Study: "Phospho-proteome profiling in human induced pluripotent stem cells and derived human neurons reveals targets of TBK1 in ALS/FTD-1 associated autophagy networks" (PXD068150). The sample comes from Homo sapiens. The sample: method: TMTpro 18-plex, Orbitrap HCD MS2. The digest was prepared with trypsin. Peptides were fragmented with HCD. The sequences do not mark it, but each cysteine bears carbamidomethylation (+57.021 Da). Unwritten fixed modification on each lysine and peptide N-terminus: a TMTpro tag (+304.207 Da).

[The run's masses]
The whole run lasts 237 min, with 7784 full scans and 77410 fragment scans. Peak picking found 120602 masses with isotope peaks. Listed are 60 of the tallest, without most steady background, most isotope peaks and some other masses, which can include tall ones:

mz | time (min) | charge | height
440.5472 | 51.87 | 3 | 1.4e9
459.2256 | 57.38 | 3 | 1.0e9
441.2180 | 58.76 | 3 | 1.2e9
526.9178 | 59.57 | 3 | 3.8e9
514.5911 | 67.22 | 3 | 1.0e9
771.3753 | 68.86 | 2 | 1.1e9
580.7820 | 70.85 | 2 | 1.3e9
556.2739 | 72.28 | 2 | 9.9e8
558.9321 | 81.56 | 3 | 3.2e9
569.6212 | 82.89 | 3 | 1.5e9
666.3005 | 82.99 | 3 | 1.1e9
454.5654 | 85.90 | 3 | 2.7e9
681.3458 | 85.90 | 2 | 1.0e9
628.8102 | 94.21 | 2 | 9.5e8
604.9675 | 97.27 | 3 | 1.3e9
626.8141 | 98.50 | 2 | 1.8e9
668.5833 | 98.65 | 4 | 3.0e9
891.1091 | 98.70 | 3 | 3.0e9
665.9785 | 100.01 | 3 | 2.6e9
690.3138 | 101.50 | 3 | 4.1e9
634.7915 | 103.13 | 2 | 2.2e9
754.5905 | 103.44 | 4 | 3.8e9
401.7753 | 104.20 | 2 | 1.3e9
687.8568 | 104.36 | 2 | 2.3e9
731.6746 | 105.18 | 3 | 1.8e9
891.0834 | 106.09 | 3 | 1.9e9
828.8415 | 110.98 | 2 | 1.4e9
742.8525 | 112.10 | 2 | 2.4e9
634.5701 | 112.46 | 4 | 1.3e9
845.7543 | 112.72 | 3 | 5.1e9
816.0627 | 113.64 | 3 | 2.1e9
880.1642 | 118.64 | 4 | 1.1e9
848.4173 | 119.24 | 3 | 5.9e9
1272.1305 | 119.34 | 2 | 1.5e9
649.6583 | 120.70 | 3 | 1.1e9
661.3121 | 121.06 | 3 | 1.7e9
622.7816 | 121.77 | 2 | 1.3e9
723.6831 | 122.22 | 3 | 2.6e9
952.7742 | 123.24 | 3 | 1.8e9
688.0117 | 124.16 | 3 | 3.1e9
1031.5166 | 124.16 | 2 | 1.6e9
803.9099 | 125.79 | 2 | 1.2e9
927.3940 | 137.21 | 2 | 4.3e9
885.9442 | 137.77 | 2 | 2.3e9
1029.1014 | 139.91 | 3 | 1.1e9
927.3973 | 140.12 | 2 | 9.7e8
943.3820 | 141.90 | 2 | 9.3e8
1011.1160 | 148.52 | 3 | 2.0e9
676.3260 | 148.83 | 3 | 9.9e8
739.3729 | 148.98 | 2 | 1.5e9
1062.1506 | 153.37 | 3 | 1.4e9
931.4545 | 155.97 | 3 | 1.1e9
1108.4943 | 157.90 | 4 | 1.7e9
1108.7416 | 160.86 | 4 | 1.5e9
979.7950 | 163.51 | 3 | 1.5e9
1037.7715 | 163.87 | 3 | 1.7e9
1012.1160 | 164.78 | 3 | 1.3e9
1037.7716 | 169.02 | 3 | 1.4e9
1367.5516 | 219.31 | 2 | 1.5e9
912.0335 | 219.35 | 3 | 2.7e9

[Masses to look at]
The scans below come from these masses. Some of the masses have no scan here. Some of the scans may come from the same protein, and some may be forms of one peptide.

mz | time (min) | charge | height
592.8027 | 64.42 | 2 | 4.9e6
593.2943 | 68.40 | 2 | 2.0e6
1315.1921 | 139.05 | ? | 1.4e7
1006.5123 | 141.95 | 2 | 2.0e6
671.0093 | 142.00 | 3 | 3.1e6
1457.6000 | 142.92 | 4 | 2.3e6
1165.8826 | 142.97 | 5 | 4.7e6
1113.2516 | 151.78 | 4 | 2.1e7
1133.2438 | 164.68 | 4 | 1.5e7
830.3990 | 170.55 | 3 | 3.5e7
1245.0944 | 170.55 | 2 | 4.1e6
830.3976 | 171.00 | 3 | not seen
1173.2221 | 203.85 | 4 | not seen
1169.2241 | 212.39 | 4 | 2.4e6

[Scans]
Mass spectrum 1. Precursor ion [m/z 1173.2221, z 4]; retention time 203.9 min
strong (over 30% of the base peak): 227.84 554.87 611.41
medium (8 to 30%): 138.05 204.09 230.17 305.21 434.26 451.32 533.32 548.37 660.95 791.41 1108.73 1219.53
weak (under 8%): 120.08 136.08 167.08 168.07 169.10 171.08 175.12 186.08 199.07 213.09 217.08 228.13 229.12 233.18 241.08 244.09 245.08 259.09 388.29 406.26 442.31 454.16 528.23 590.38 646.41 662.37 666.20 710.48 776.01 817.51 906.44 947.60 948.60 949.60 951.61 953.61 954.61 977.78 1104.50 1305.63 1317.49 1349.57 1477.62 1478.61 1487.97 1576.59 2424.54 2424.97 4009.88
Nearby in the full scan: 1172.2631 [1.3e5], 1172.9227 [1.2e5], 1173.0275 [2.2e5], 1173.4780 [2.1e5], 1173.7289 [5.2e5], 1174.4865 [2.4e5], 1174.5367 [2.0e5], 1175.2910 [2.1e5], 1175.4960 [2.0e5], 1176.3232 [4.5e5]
Peak identities: 451.32 is y1 +K; 442.31 is y2++ +K; 1108.73 is y4 +PQ; 554.87 is y4++; 611.41 is y5++ +I; 660.95 is y6++ +V; 710.48 is y7++ +V; 434.26 is b1 +E; 533.32 is b2 +V; 662.37 is b3 +E; 791.41 is b4 +E; 906.44 is b5 +D; 1317.49 is b8 +S(+79.97)ED; 1104.50 is b7-H3PO4; 1219.53 is b8-H3PO4; 1477.62 is b10-H3PO4; 406.26 is a1; 217.08 is int(ED-CO); 229.12 is int(VE); 241.08 is int(EE-H2O); 245.08 is int(ED); 259.09 is int(EE); 305.21 is whole tag; 1478.61 is b10-H3PO4 13C
Peptide: EVEEDS(+79.97)EDEEM(+15.99)S(+79.97)EDEEDDS(+79.97)S(+79.97)GEEVVIPQKK
How sure: probable, 90%
Protein: Nucleolin (NCL, P19338)

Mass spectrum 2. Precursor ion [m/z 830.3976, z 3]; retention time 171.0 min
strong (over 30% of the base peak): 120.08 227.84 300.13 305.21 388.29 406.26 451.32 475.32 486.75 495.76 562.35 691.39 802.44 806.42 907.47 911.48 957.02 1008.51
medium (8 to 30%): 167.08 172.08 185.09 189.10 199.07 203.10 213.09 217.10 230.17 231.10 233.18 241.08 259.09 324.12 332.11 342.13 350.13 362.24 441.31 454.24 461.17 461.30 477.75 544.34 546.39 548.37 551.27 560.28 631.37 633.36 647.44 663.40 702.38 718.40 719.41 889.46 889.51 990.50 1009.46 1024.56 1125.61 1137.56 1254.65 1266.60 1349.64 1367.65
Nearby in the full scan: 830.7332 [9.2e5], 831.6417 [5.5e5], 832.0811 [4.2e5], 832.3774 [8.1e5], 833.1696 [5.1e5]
Peak identities: 1009.46 is y5; 362.24 is b1 +G; 475.32 is b2 +L; 562.35 is b3 +S; 691.39 is b4 +E; 806.42 is b5 +D; 907.47 is b6 +T; 1008.51 is b7 +T; 1137.56 is b8 +E; 1266.60 is b9 +E; 1367.65 is b10 +T; 957.02 is b12++ +LK; 350.13 is y3-H3PO4; 911.48 is y5-H3PO4; 1024.56 is y6-H3PO4; 1125.61 is y7-H3PO4; 1254.65 is y8-H3PO4; 544.34 is b3-H2O; 889.46 is b6-H2O; 990.50 is b7-H2O; 1349.64 is b10-H2O; 663.40 is a4; 185.09 is int(TT-H2O); 203.10 is int(TT); 213.09 is int(TE-H2O); 231.10 is int(TE); 241.08 is int(EE-H2O); 259.09 is int(EE); 332.11 is int(SED); 546.39 is int(LK); 647.44 is int(TLK); 120.08 is F immonium; 305.21 is whole tag
Peptide: GLSEDTTEETLKES(+79.97)FD
How sure: confident, 99%
Protein: Nucleolin (NCL, P19338)

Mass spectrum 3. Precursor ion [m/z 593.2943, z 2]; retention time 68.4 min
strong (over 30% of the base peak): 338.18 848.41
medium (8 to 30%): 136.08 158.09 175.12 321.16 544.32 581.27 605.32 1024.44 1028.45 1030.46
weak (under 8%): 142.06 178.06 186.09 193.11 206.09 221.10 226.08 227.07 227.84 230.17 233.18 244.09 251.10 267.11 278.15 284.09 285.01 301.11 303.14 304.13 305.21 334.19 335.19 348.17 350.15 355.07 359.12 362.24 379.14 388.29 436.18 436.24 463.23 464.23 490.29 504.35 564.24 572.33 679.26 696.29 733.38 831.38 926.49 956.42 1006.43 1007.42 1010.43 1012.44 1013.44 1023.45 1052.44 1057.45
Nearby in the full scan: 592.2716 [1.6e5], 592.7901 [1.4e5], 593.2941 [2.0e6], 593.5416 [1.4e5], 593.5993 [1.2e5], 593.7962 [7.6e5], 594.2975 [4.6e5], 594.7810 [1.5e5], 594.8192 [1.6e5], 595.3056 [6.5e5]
Peak identities: 175.12 is y1 +R; 338.18 is y2 +Y; 581.27 is y4 +QD; 696.29 is y5 +N(+0.98); 362.24 is b1 +G; 490.29 is b2 +Q; 605.32 is b3 +N(+0.98); 733.38 is b4 +Q; 848.41 is b5 +D; 158.09 is y1-NH3; 321.16 is y2-NH3; 436.18 is y3-NH3; 564.24 is y4-NH3; 679.26 is y5-NH3; 831.38 is b5-NH3; 244.09 is int(QN(+0.98)); 359.12 is int(N(+0.98)QD); 136.08 is Y immonium; 305.21 is whole tag
Peptide: GQN(+0.98)QDYR
How sure: confident, 99%
Protein: Nucleolin (NCL, P19338)

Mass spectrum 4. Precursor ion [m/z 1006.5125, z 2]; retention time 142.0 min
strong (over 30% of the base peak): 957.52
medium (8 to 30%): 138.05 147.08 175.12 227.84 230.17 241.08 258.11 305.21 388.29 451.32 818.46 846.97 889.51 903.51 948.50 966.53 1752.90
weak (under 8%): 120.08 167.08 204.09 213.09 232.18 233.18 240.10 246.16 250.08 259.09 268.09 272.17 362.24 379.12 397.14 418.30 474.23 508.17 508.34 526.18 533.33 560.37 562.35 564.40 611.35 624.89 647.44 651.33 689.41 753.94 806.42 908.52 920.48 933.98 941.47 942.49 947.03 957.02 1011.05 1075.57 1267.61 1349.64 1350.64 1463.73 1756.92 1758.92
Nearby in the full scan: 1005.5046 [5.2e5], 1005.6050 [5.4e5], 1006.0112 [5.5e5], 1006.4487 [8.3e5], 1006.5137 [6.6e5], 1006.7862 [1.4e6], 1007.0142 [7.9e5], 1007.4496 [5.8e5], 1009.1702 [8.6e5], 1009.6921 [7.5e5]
Peak identities: 451.32 is y1 +K; 564.40 is y2 +L; 362.24 is b1 +G; 562.35 is b3 +LS; 806.42 is b5 +ED; 647.44 is y3-H3PO4; 1349.64 is b10-H3PO4; 957.02 is p-H3PO4++; 305.21 is whole tag; 957.52 is p-H3PO4++ 13C; 1350.64 is b10-H3PO4 13C
Peptide: GLSEDTTEET(+79.97)LK with an M+1 precursor
How sure: likely, 75%
Also possible: GLSEDT(+79.97)TEETLK with an M+1 precursor - unlikely, 5%; GLSEDTT(+79.97)EETLK with an M+1 precursor - unlikely, 5%
Protein: Nucleolin (NCL, P19338)

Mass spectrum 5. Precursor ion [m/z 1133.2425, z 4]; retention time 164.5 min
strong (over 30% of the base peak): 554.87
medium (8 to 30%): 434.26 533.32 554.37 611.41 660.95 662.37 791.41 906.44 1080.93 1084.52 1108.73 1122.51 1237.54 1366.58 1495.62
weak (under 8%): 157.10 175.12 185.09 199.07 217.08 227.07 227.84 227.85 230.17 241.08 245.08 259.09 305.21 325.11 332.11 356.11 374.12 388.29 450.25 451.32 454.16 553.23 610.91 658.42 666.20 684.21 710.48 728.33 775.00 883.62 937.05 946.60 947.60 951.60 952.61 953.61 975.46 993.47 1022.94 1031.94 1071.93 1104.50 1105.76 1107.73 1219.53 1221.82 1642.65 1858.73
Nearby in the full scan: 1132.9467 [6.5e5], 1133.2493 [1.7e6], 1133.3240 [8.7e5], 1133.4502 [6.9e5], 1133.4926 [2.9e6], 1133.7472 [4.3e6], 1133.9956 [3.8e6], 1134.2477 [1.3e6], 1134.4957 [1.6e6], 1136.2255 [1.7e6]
Against scan 1, this peptide measures about 159.92 Da lighter. Shared peaks include that scan's b4, b5, y1, y4, y4++, y5++, y6++ and y7++.
Peak identities: 451.32 is y1 +K; 883.62 is y2 +K; 1108.73 is y4 +PQ; 554.87 is y4++; 1221.82 is y5 +I; 611.41 is y5++; 660.95 is y6++ +V; 710.48 is y7++ +V; 775.00 is y8++ +E; 434.26 is b1 +E; 533.32 is b2 +V; 662.37 is b3 +E; 791.41 is b4 +E; 906.44 is b5 +D; 993.47 is b6 +S; 1122.51 is b7 +E; 1237.54 is b8 +D; 1366.58 is b9 +E; 1495.62 is b10 +E; 1642.65 is b11 +M(+15.99); 1858.73 is b13 +SE; 975.46 is b6-H2O; 1104.50 is b7-H2O; 1219.53 is b8-H2O; 199.07 is int(SE-H2O); 217.08 is int(SE); 227.07 is int(ED-H2O); 241.08 is int(EE-H2O); 245.08 is int(ED); 259.09 is int(EE); 332.11 is int(EDS); 356.11 is int(EED-H2O); 374.12 is int(EED); 658.42 is int(PQK); 305.21 is whole tag
Peptide: EVEEDSEDEEM(+15.99)SEDEEDDS(+79.97)S(+79.97)GEEVVIPQKK
How sure: likely, 65%
Also possible: EVEEDSEDEEM(+15.99)S(+79.97)EDEEDDS(+79.97)SGEEVVIPQKK - unlikely, 20%; EVEEDSEDEEM(+15.99)S(+79.97)EDEEDDSS(+79.97)GEEVVIPQKK - unlikely, 15%
Protein: Nucleolin (NCL, P19338)

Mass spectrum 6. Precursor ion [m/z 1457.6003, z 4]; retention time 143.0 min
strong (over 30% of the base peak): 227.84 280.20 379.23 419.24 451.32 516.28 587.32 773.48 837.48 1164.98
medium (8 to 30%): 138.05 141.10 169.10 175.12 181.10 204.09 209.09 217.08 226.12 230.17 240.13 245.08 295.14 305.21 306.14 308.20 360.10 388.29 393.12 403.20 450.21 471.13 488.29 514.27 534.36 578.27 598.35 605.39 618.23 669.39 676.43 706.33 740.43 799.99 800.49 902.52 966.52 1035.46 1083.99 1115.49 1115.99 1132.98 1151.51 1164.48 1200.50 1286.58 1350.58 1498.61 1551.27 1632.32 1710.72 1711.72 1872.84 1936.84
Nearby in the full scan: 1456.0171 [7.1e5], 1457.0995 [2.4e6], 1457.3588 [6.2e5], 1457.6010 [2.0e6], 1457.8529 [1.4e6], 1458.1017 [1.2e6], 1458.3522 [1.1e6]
Peak identities: 451.32 is y1 +K; 598.35 is y2 +M(+15.99); 669.39 is y3 +A; 740.43 is y4 +A; 837.48 is y5 +P; 419.24 is y5++; 966.52 is y6 +E; 799.99 is b6++; 534.36 is y2-CH4SO; 605.39 is y3-CH4SO; 676.43 is y4-CH4SO; 773.48 is y5-CH4SO; 902.52 is y6-CH4SO; 240.13 is int(PAA); 360.10 is int(EDD); 305.21 is whole tag; 800.49 is b6++ 13C
Peptide: NAKKEDS(+79.97)DEEEDDDS(+79.97)EEDEEDDEDEDEDEDEIEPAAM(+15.99)K with an M+2 precursor
How sure: possible, 60%
Protein: Nucleolin (NCL, P19338), if the peptide is right

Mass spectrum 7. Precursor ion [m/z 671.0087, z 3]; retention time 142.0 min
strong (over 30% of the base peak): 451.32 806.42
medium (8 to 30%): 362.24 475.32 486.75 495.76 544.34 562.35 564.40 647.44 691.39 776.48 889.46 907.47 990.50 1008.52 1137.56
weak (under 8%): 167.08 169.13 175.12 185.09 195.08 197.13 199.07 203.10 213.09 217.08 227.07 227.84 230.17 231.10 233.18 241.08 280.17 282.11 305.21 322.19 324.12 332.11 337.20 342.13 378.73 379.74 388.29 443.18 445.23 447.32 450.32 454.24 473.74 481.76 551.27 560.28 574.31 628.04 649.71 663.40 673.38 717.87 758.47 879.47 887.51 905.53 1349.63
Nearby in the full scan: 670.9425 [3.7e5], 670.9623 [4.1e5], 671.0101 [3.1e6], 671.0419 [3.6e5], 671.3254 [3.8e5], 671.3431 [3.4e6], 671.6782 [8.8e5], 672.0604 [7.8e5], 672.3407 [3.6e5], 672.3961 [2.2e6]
Compared with scan 2, the neutral mass is about 478.17 Da lighter. Recurring here: scan 2's b1, b2, b3, b4, b5, b6, b7 and b8.
Peak identities: 451.32 is y1 +K; 564.40 is y2 +L; 362.24 is b1 +G; 475.32 is b2 +L; 562.35 is b3 +S; 691.39 is b4 +E; 806.42 is b5 +D; 907.47 is b6 +T; 1008.52 is b7 +T; 1137.56 is b8 +E; 647.44 is y3-H3PO4; 776.48 is y4-H3PO4; 905.53 is y5-H3PO4; 544.34 is b3-H2O; 673.38 is b4-H2O; 889.46 is b6-H2O; 990.50 is b7-H2O; 1349.63 is b10-H3PO4; 447.32 is a2; 663.40 is a4; 879.47 is a6; 185.09 is int(TT-H2O); 199.07 is int(SE-H2O); 203.10 is int(TT); 213.09 is int(TE-H2O); 217.08 is int(SE); 231.10 is int(TE); 332.11 is int(SED); 305.21 is whole tag
Peptide: GLSEDTTEET(+79.97)LK
How sure: confident, 99%
Protein: Nucleolin (NCL, P19338)

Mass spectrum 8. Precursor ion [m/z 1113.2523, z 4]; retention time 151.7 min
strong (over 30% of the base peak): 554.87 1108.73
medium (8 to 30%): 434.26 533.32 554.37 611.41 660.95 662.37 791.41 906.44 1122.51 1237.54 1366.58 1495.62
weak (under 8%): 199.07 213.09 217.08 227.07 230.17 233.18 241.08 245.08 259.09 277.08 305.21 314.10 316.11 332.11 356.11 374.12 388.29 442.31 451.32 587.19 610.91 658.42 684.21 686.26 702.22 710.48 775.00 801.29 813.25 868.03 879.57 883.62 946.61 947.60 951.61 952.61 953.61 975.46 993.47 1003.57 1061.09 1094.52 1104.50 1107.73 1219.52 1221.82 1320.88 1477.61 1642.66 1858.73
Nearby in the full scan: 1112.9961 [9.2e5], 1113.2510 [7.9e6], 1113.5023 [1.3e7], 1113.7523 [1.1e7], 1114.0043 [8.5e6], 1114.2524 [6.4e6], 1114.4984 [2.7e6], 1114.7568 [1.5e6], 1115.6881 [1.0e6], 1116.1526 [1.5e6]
Relative to scan 1, this peptide measures about 239.88 Da lighter. Shared peaks include that scan's b5, y1, y2++, y4, y4++, y5++, y6++ and y7++.
Peak identities: 451.32 is y1 +K; 883.62 is y2 +K; 442.31 is y2++; 1108.73 is y4 +PQ; 554.87 is y4++; 1221.82 is y5 +I; 611.41 is y5++; 1320.88 is y6 +V; 660.95 is y6++; 710.48 is y7++ +V; 775.00 is y8++ +E; 868.03 is y10++ +GE; 434.26 is b1 +E; 533.32 is b2 +V; 662.37 is b3 +E; 791.41 is b4 +E; 906.44 is b5 +D; 993.47 is b6 +S; 1122.51 is b7 +E; 1237.54 is b8 +D; 1366.58 is b9 +E; 1495.62 is b10 +E; 1642.66 is b11 +M(+15.99); 1858.73 is b13 +SE; 1003.57 is y13-H3PO4++; 1061.09 is y14-H3PO4++; 975.46 is b6-H2O; 1104.50 is b7-H2O; 1219.52 is b8-H2O; 1477.61 is b10-H2O; 1094.52 is a7; 199.07 is int(SE-H2O); 217.08 is int(SE); 227.07 is int(ED-H2O); 241.08 is int(EE-H2O); 245.08 is int(ED); 259.09 is int(EE); 277.08 is int(EM(+15.99)); 314.10 is int(EDS-H2O); 316.11 is int(GEE); 332.11 is int(EDS); 356.11 is int(EED-H2O); 374.12 is int(EED); 658.42 is int(PQK); 305.21 is whole tag
Peptide: EVEEDSEDEEM(+15.99)SEDEEDDS(+79.97)SGEEVVIPQKK
How sure: possible, 60%
Also possible: EVEEDSEDEEM(+15.99)SEDEEDDSS(+79.97)GEEVVIPQKK - possible, 40%
Protein: Nucleolin (NCL, P19338)

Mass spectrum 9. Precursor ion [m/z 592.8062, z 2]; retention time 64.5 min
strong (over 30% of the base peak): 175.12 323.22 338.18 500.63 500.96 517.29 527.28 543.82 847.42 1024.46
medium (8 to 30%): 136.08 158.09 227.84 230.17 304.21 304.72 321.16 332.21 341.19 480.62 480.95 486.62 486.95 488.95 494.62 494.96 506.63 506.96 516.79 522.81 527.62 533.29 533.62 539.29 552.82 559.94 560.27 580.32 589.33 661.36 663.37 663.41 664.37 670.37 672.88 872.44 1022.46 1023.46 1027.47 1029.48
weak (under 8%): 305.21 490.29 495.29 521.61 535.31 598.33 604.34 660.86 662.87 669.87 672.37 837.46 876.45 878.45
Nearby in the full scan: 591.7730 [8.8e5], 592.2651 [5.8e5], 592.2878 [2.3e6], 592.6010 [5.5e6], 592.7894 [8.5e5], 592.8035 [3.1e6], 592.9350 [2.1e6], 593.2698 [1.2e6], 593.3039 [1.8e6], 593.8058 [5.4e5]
Against scan 3, the neutral mass is about 0.98 Da lighter. Shared peaks include that scan's b2, y1 and y2. Moved by the same mass: scan 3's b3 to 604.34, b5 to 847.42.
Peak identities: 175.12 is y1 +R; 338.18 is y2 +Y; 490.29 is b2 +GQ; 604.34 is b3 +N; 847.42 is b5 +QD; 158.09 is y1-NH3; 321.16 is y2-NH3; 136.08 is Y immonium; 305.21 is whole tag
Peptide: GQNQDYR
How sure: probable, 90%
Protein: Nucleolin (NCL, P19338)

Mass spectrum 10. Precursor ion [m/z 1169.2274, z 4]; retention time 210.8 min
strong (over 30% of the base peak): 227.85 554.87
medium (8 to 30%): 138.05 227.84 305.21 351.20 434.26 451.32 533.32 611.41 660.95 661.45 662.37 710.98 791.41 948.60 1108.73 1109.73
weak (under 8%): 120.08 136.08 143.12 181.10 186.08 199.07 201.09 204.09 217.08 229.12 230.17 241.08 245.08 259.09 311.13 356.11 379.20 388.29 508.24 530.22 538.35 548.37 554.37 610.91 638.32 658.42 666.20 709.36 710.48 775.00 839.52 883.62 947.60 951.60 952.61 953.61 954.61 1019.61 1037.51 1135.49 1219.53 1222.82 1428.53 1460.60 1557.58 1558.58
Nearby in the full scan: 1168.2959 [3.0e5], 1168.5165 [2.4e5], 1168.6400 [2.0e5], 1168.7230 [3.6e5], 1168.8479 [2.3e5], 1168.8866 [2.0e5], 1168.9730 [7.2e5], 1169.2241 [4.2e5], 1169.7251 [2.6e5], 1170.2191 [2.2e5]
Against scan 1, the neutral mass is about 15.98 Da lighter. Shared peaks include scan 1's b3, b4, y1, y4, y4++, y5++, y6++ and y7++.
Peak identities: 451.32 is y1 +K; 883.62 is y2 +K; 1108.73 is y4 +PQ; 554.87 is y4++; 611.41 is y5++ +I; 660.95 is y6++ +V; 710.48 is y7++ +V; 775.00 is y8++ +E; 839.52 is y9++ +E; 434.26 is b1 +E; 533.32 is b2 +V; 662.37 is b3 +E; 791.41 is b4 +E; 1219.53 is b8-H3PO4; 1428.53 is b9-H2O; 1557.58 is b10-H2O; 217.08 is int(ED-CO); 229.12 is int(VE); 241.08 is int(EE-H2O); 245.08 is int(ED); 259.09 is int(EE); 658.42 is int(PQK); 305.21 is whole tag; 661.45 is y6++ 13C; 1109.73 is y4 13C; 1558.58 is b10-H2O 13C
Peptide: EVEEDS(+79.97)EDEEMS(+79.97)EDEEDDS(+79.97)S(+79.97)GEEVVIPQKK
How sure: probable, 85%
Protein: Nucleolin (NCL, P19338)

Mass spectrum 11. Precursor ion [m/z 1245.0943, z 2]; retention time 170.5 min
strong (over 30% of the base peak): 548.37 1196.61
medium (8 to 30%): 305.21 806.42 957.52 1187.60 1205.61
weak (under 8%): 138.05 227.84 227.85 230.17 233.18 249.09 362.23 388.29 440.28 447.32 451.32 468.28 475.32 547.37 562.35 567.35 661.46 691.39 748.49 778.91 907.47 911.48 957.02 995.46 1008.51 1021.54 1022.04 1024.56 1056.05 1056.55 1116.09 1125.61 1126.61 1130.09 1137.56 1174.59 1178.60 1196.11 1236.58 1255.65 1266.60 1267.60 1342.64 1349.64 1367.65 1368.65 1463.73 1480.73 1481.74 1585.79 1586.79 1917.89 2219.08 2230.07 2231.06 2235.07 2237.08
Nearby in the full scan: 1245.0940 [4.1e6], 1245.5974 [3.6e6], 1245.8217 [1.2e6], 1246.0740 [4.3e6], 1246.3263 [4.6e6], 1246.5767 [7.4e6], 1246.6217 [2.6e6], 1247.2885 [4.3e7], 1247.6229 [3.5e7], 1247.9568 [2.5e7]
Same neutral mass as scan 2, at another charge and at about the same time. Recurring here: scan 2's b4, b5, b6, b7, b8, b9, b10 and b12++.
Peak identities: 362.23 is b1 +G; 475.32 is b2 +L; 562.35 is b3 +S; 691.39 is b4 +E; 806.42 is b5 +D; 907.47 is b6 +T; 1008.51 is b7 +T; 1137.56 is b8 +E; 1266.60 is b9 +E; 1367.65 is b10 +T; 1480.73 is b11 +L; 957.02 is b12++ +K; 1021.54 is b13++ +E; 911.48 is y5-H3PO4; 1024.56 is y6-H3PO4; 1125.61 is y7-H3PO4; 1585.79 is y11-H3PO4; 1349.64 is b10-H2O; 1056.05 is b14-H3PO4++; 447.32 is a2; 1196.11 is p-H3PO4++; 1236.58 is p-NH3++; 305.21 is whole tag; 1126.61 is y7-H3PO4 13C; 1267.60 is b9 13C; 1481.74 is b11 13C
Peptide: GLSEDTTEETLKES(+79.97)FD
How sure: confident, 99%
Protein: Nucleolin (NCL, P19338)

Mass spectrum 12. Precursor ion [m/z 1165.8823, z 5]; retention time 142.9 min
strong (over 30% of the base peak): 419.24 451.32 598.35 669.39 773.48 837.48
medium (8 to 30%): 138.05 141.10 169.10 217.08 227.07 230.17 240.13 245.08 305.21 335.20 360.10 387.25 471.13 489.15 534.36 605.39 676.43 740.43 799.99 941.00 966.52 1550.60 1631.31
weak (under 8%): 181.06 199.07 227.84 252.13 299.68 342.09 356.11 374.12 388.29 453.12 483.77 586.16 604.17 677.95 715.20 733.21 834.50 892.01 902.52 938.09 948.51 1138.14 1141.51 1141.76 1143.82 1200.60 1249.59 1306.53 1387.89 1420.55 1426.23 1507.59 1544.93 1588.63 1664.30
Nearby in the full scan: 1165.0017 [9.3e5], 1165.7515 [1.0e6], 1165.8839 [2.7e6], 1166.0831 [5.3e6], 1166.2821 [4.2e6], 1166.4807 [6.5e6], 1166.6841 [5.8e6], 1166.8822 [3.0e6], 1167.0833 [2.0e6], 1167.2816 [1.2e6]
Peak identities: 451.32 is y1 +K; 598.35 is y2 +M(+15.99); 299.68 is y2++; 669.39 is y3 +A; 335.20 is y3++; 740.43 is y4 +A; 837.48 is y5 +P; 419.24 is y5++; 966.52 is y6 +E; 483.77 is y6++; 677.95 is b4++; 799.99 is b6++ +ED; 941.00 is b8++ +S(+79.97)D; 1249.59 is b13++; 534.36 is y2-CH4SO; 605.39 is y3-CH4SO; 676.43 is y4-CH4SO; 773.48 is y5-CH4SO; 387.25 is y5-CH4SO++; 902.52 is y6-CH4SO; 948.51 is y6-H2O; 834.50 is b7-H3PO4++; 892.01 is b8-H3PO4++; 1200.60 is b13-H3PO4++; 141.10 is int(PA-CO); 169.10 is int(PA); 217.08 is int(ED-CO); 227.07 is int(ED-H2O); 240.13 is int(PAA); 245.08 is int(ED); 342.09 is int(EDD-H2O); 356.11 is int(DEE-H2O); 360.10 is int(EDD); 374.12 is int(DEE); 489.15 is int(EEDD); 305.21 is whole tag
Peptide: NAKKEDS(+79.97)DEEEDDDS(+79.97)EEDEEDDEDEDEDEDEIEPAAM(+15.99)K
How sure: probable, 90%
Protein: Nucleolin (NCL, P19338)

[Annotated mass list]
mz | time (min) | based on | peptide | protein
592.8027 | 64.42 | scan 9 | GQNQDYR | NCL
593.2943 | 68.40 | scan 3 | GQN(+0.98)QDYR | NCL
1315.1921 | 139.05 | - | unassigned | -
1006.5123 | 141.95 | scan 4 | GLSEDTTEET(+79.97)LK with an M+1 precursor (site uncertain) | NCL
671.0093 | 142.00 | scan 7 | GLSEDTTEET(+79.97)LK | NCL
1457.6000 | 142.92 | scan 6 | NAKKEDS(+79.97)DEEEDDDS(+79.97)EEDEEDDEDEDEDEDEIEPAAM(+15.99)K with an M+2 precursor (uncertain) | NCL, if the peptide is right
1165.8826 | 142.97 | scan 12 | NAKKEDS(+79.97)DEEEDDDS(+79.97)EEDEEDDEDEDEDEDEIEPAAM(+15.99)K | NCL
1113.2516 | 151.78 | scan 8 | EVEEDSEDEEM(+15.99)SEDEEDDS(+79.97)SGEEVVIPQKK (site uncertain) | NCL
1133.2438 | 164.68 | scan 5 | EVEEDSEDEEM(+15.99)SEDEEDDS(+79.97)S(+79.97)GEEVVIPQKK (site uncertain) | NCL
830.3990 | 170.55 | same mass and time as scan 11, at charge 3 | GLSEDTTEETLKES(+79.97)FD | NCL
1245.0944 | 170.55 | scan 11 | GLSEDTTEETLKES(+79.97)FD | NCL
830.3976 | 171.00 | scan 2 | GLSEDTTEETLKES(+79.97)FD | NCL
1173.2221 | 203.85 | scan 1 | EVEEDS(+79.97)EDEEM(+15.99)S(+79.97)EDEEDDS(+79.97)S(+79.97)GEEVVIPQKK | NCL
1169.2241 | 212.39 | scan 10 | EVEEDS(+79.97)EDEEMS(+79.97)EDEEDDS(+79.97)S(+79.97)GEEVVIPQKK | NCL

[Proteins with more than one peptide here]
- Scans 1, 2, 3, 4, 5, 7, 8, 9, 10, 11 and 12: 5 peptides of Nucleolin (NCL, P19338). These scans cover residues 23-52, 139-176, 468-474 and 578-593 of its 710 residues. Scan 6 may belong here too.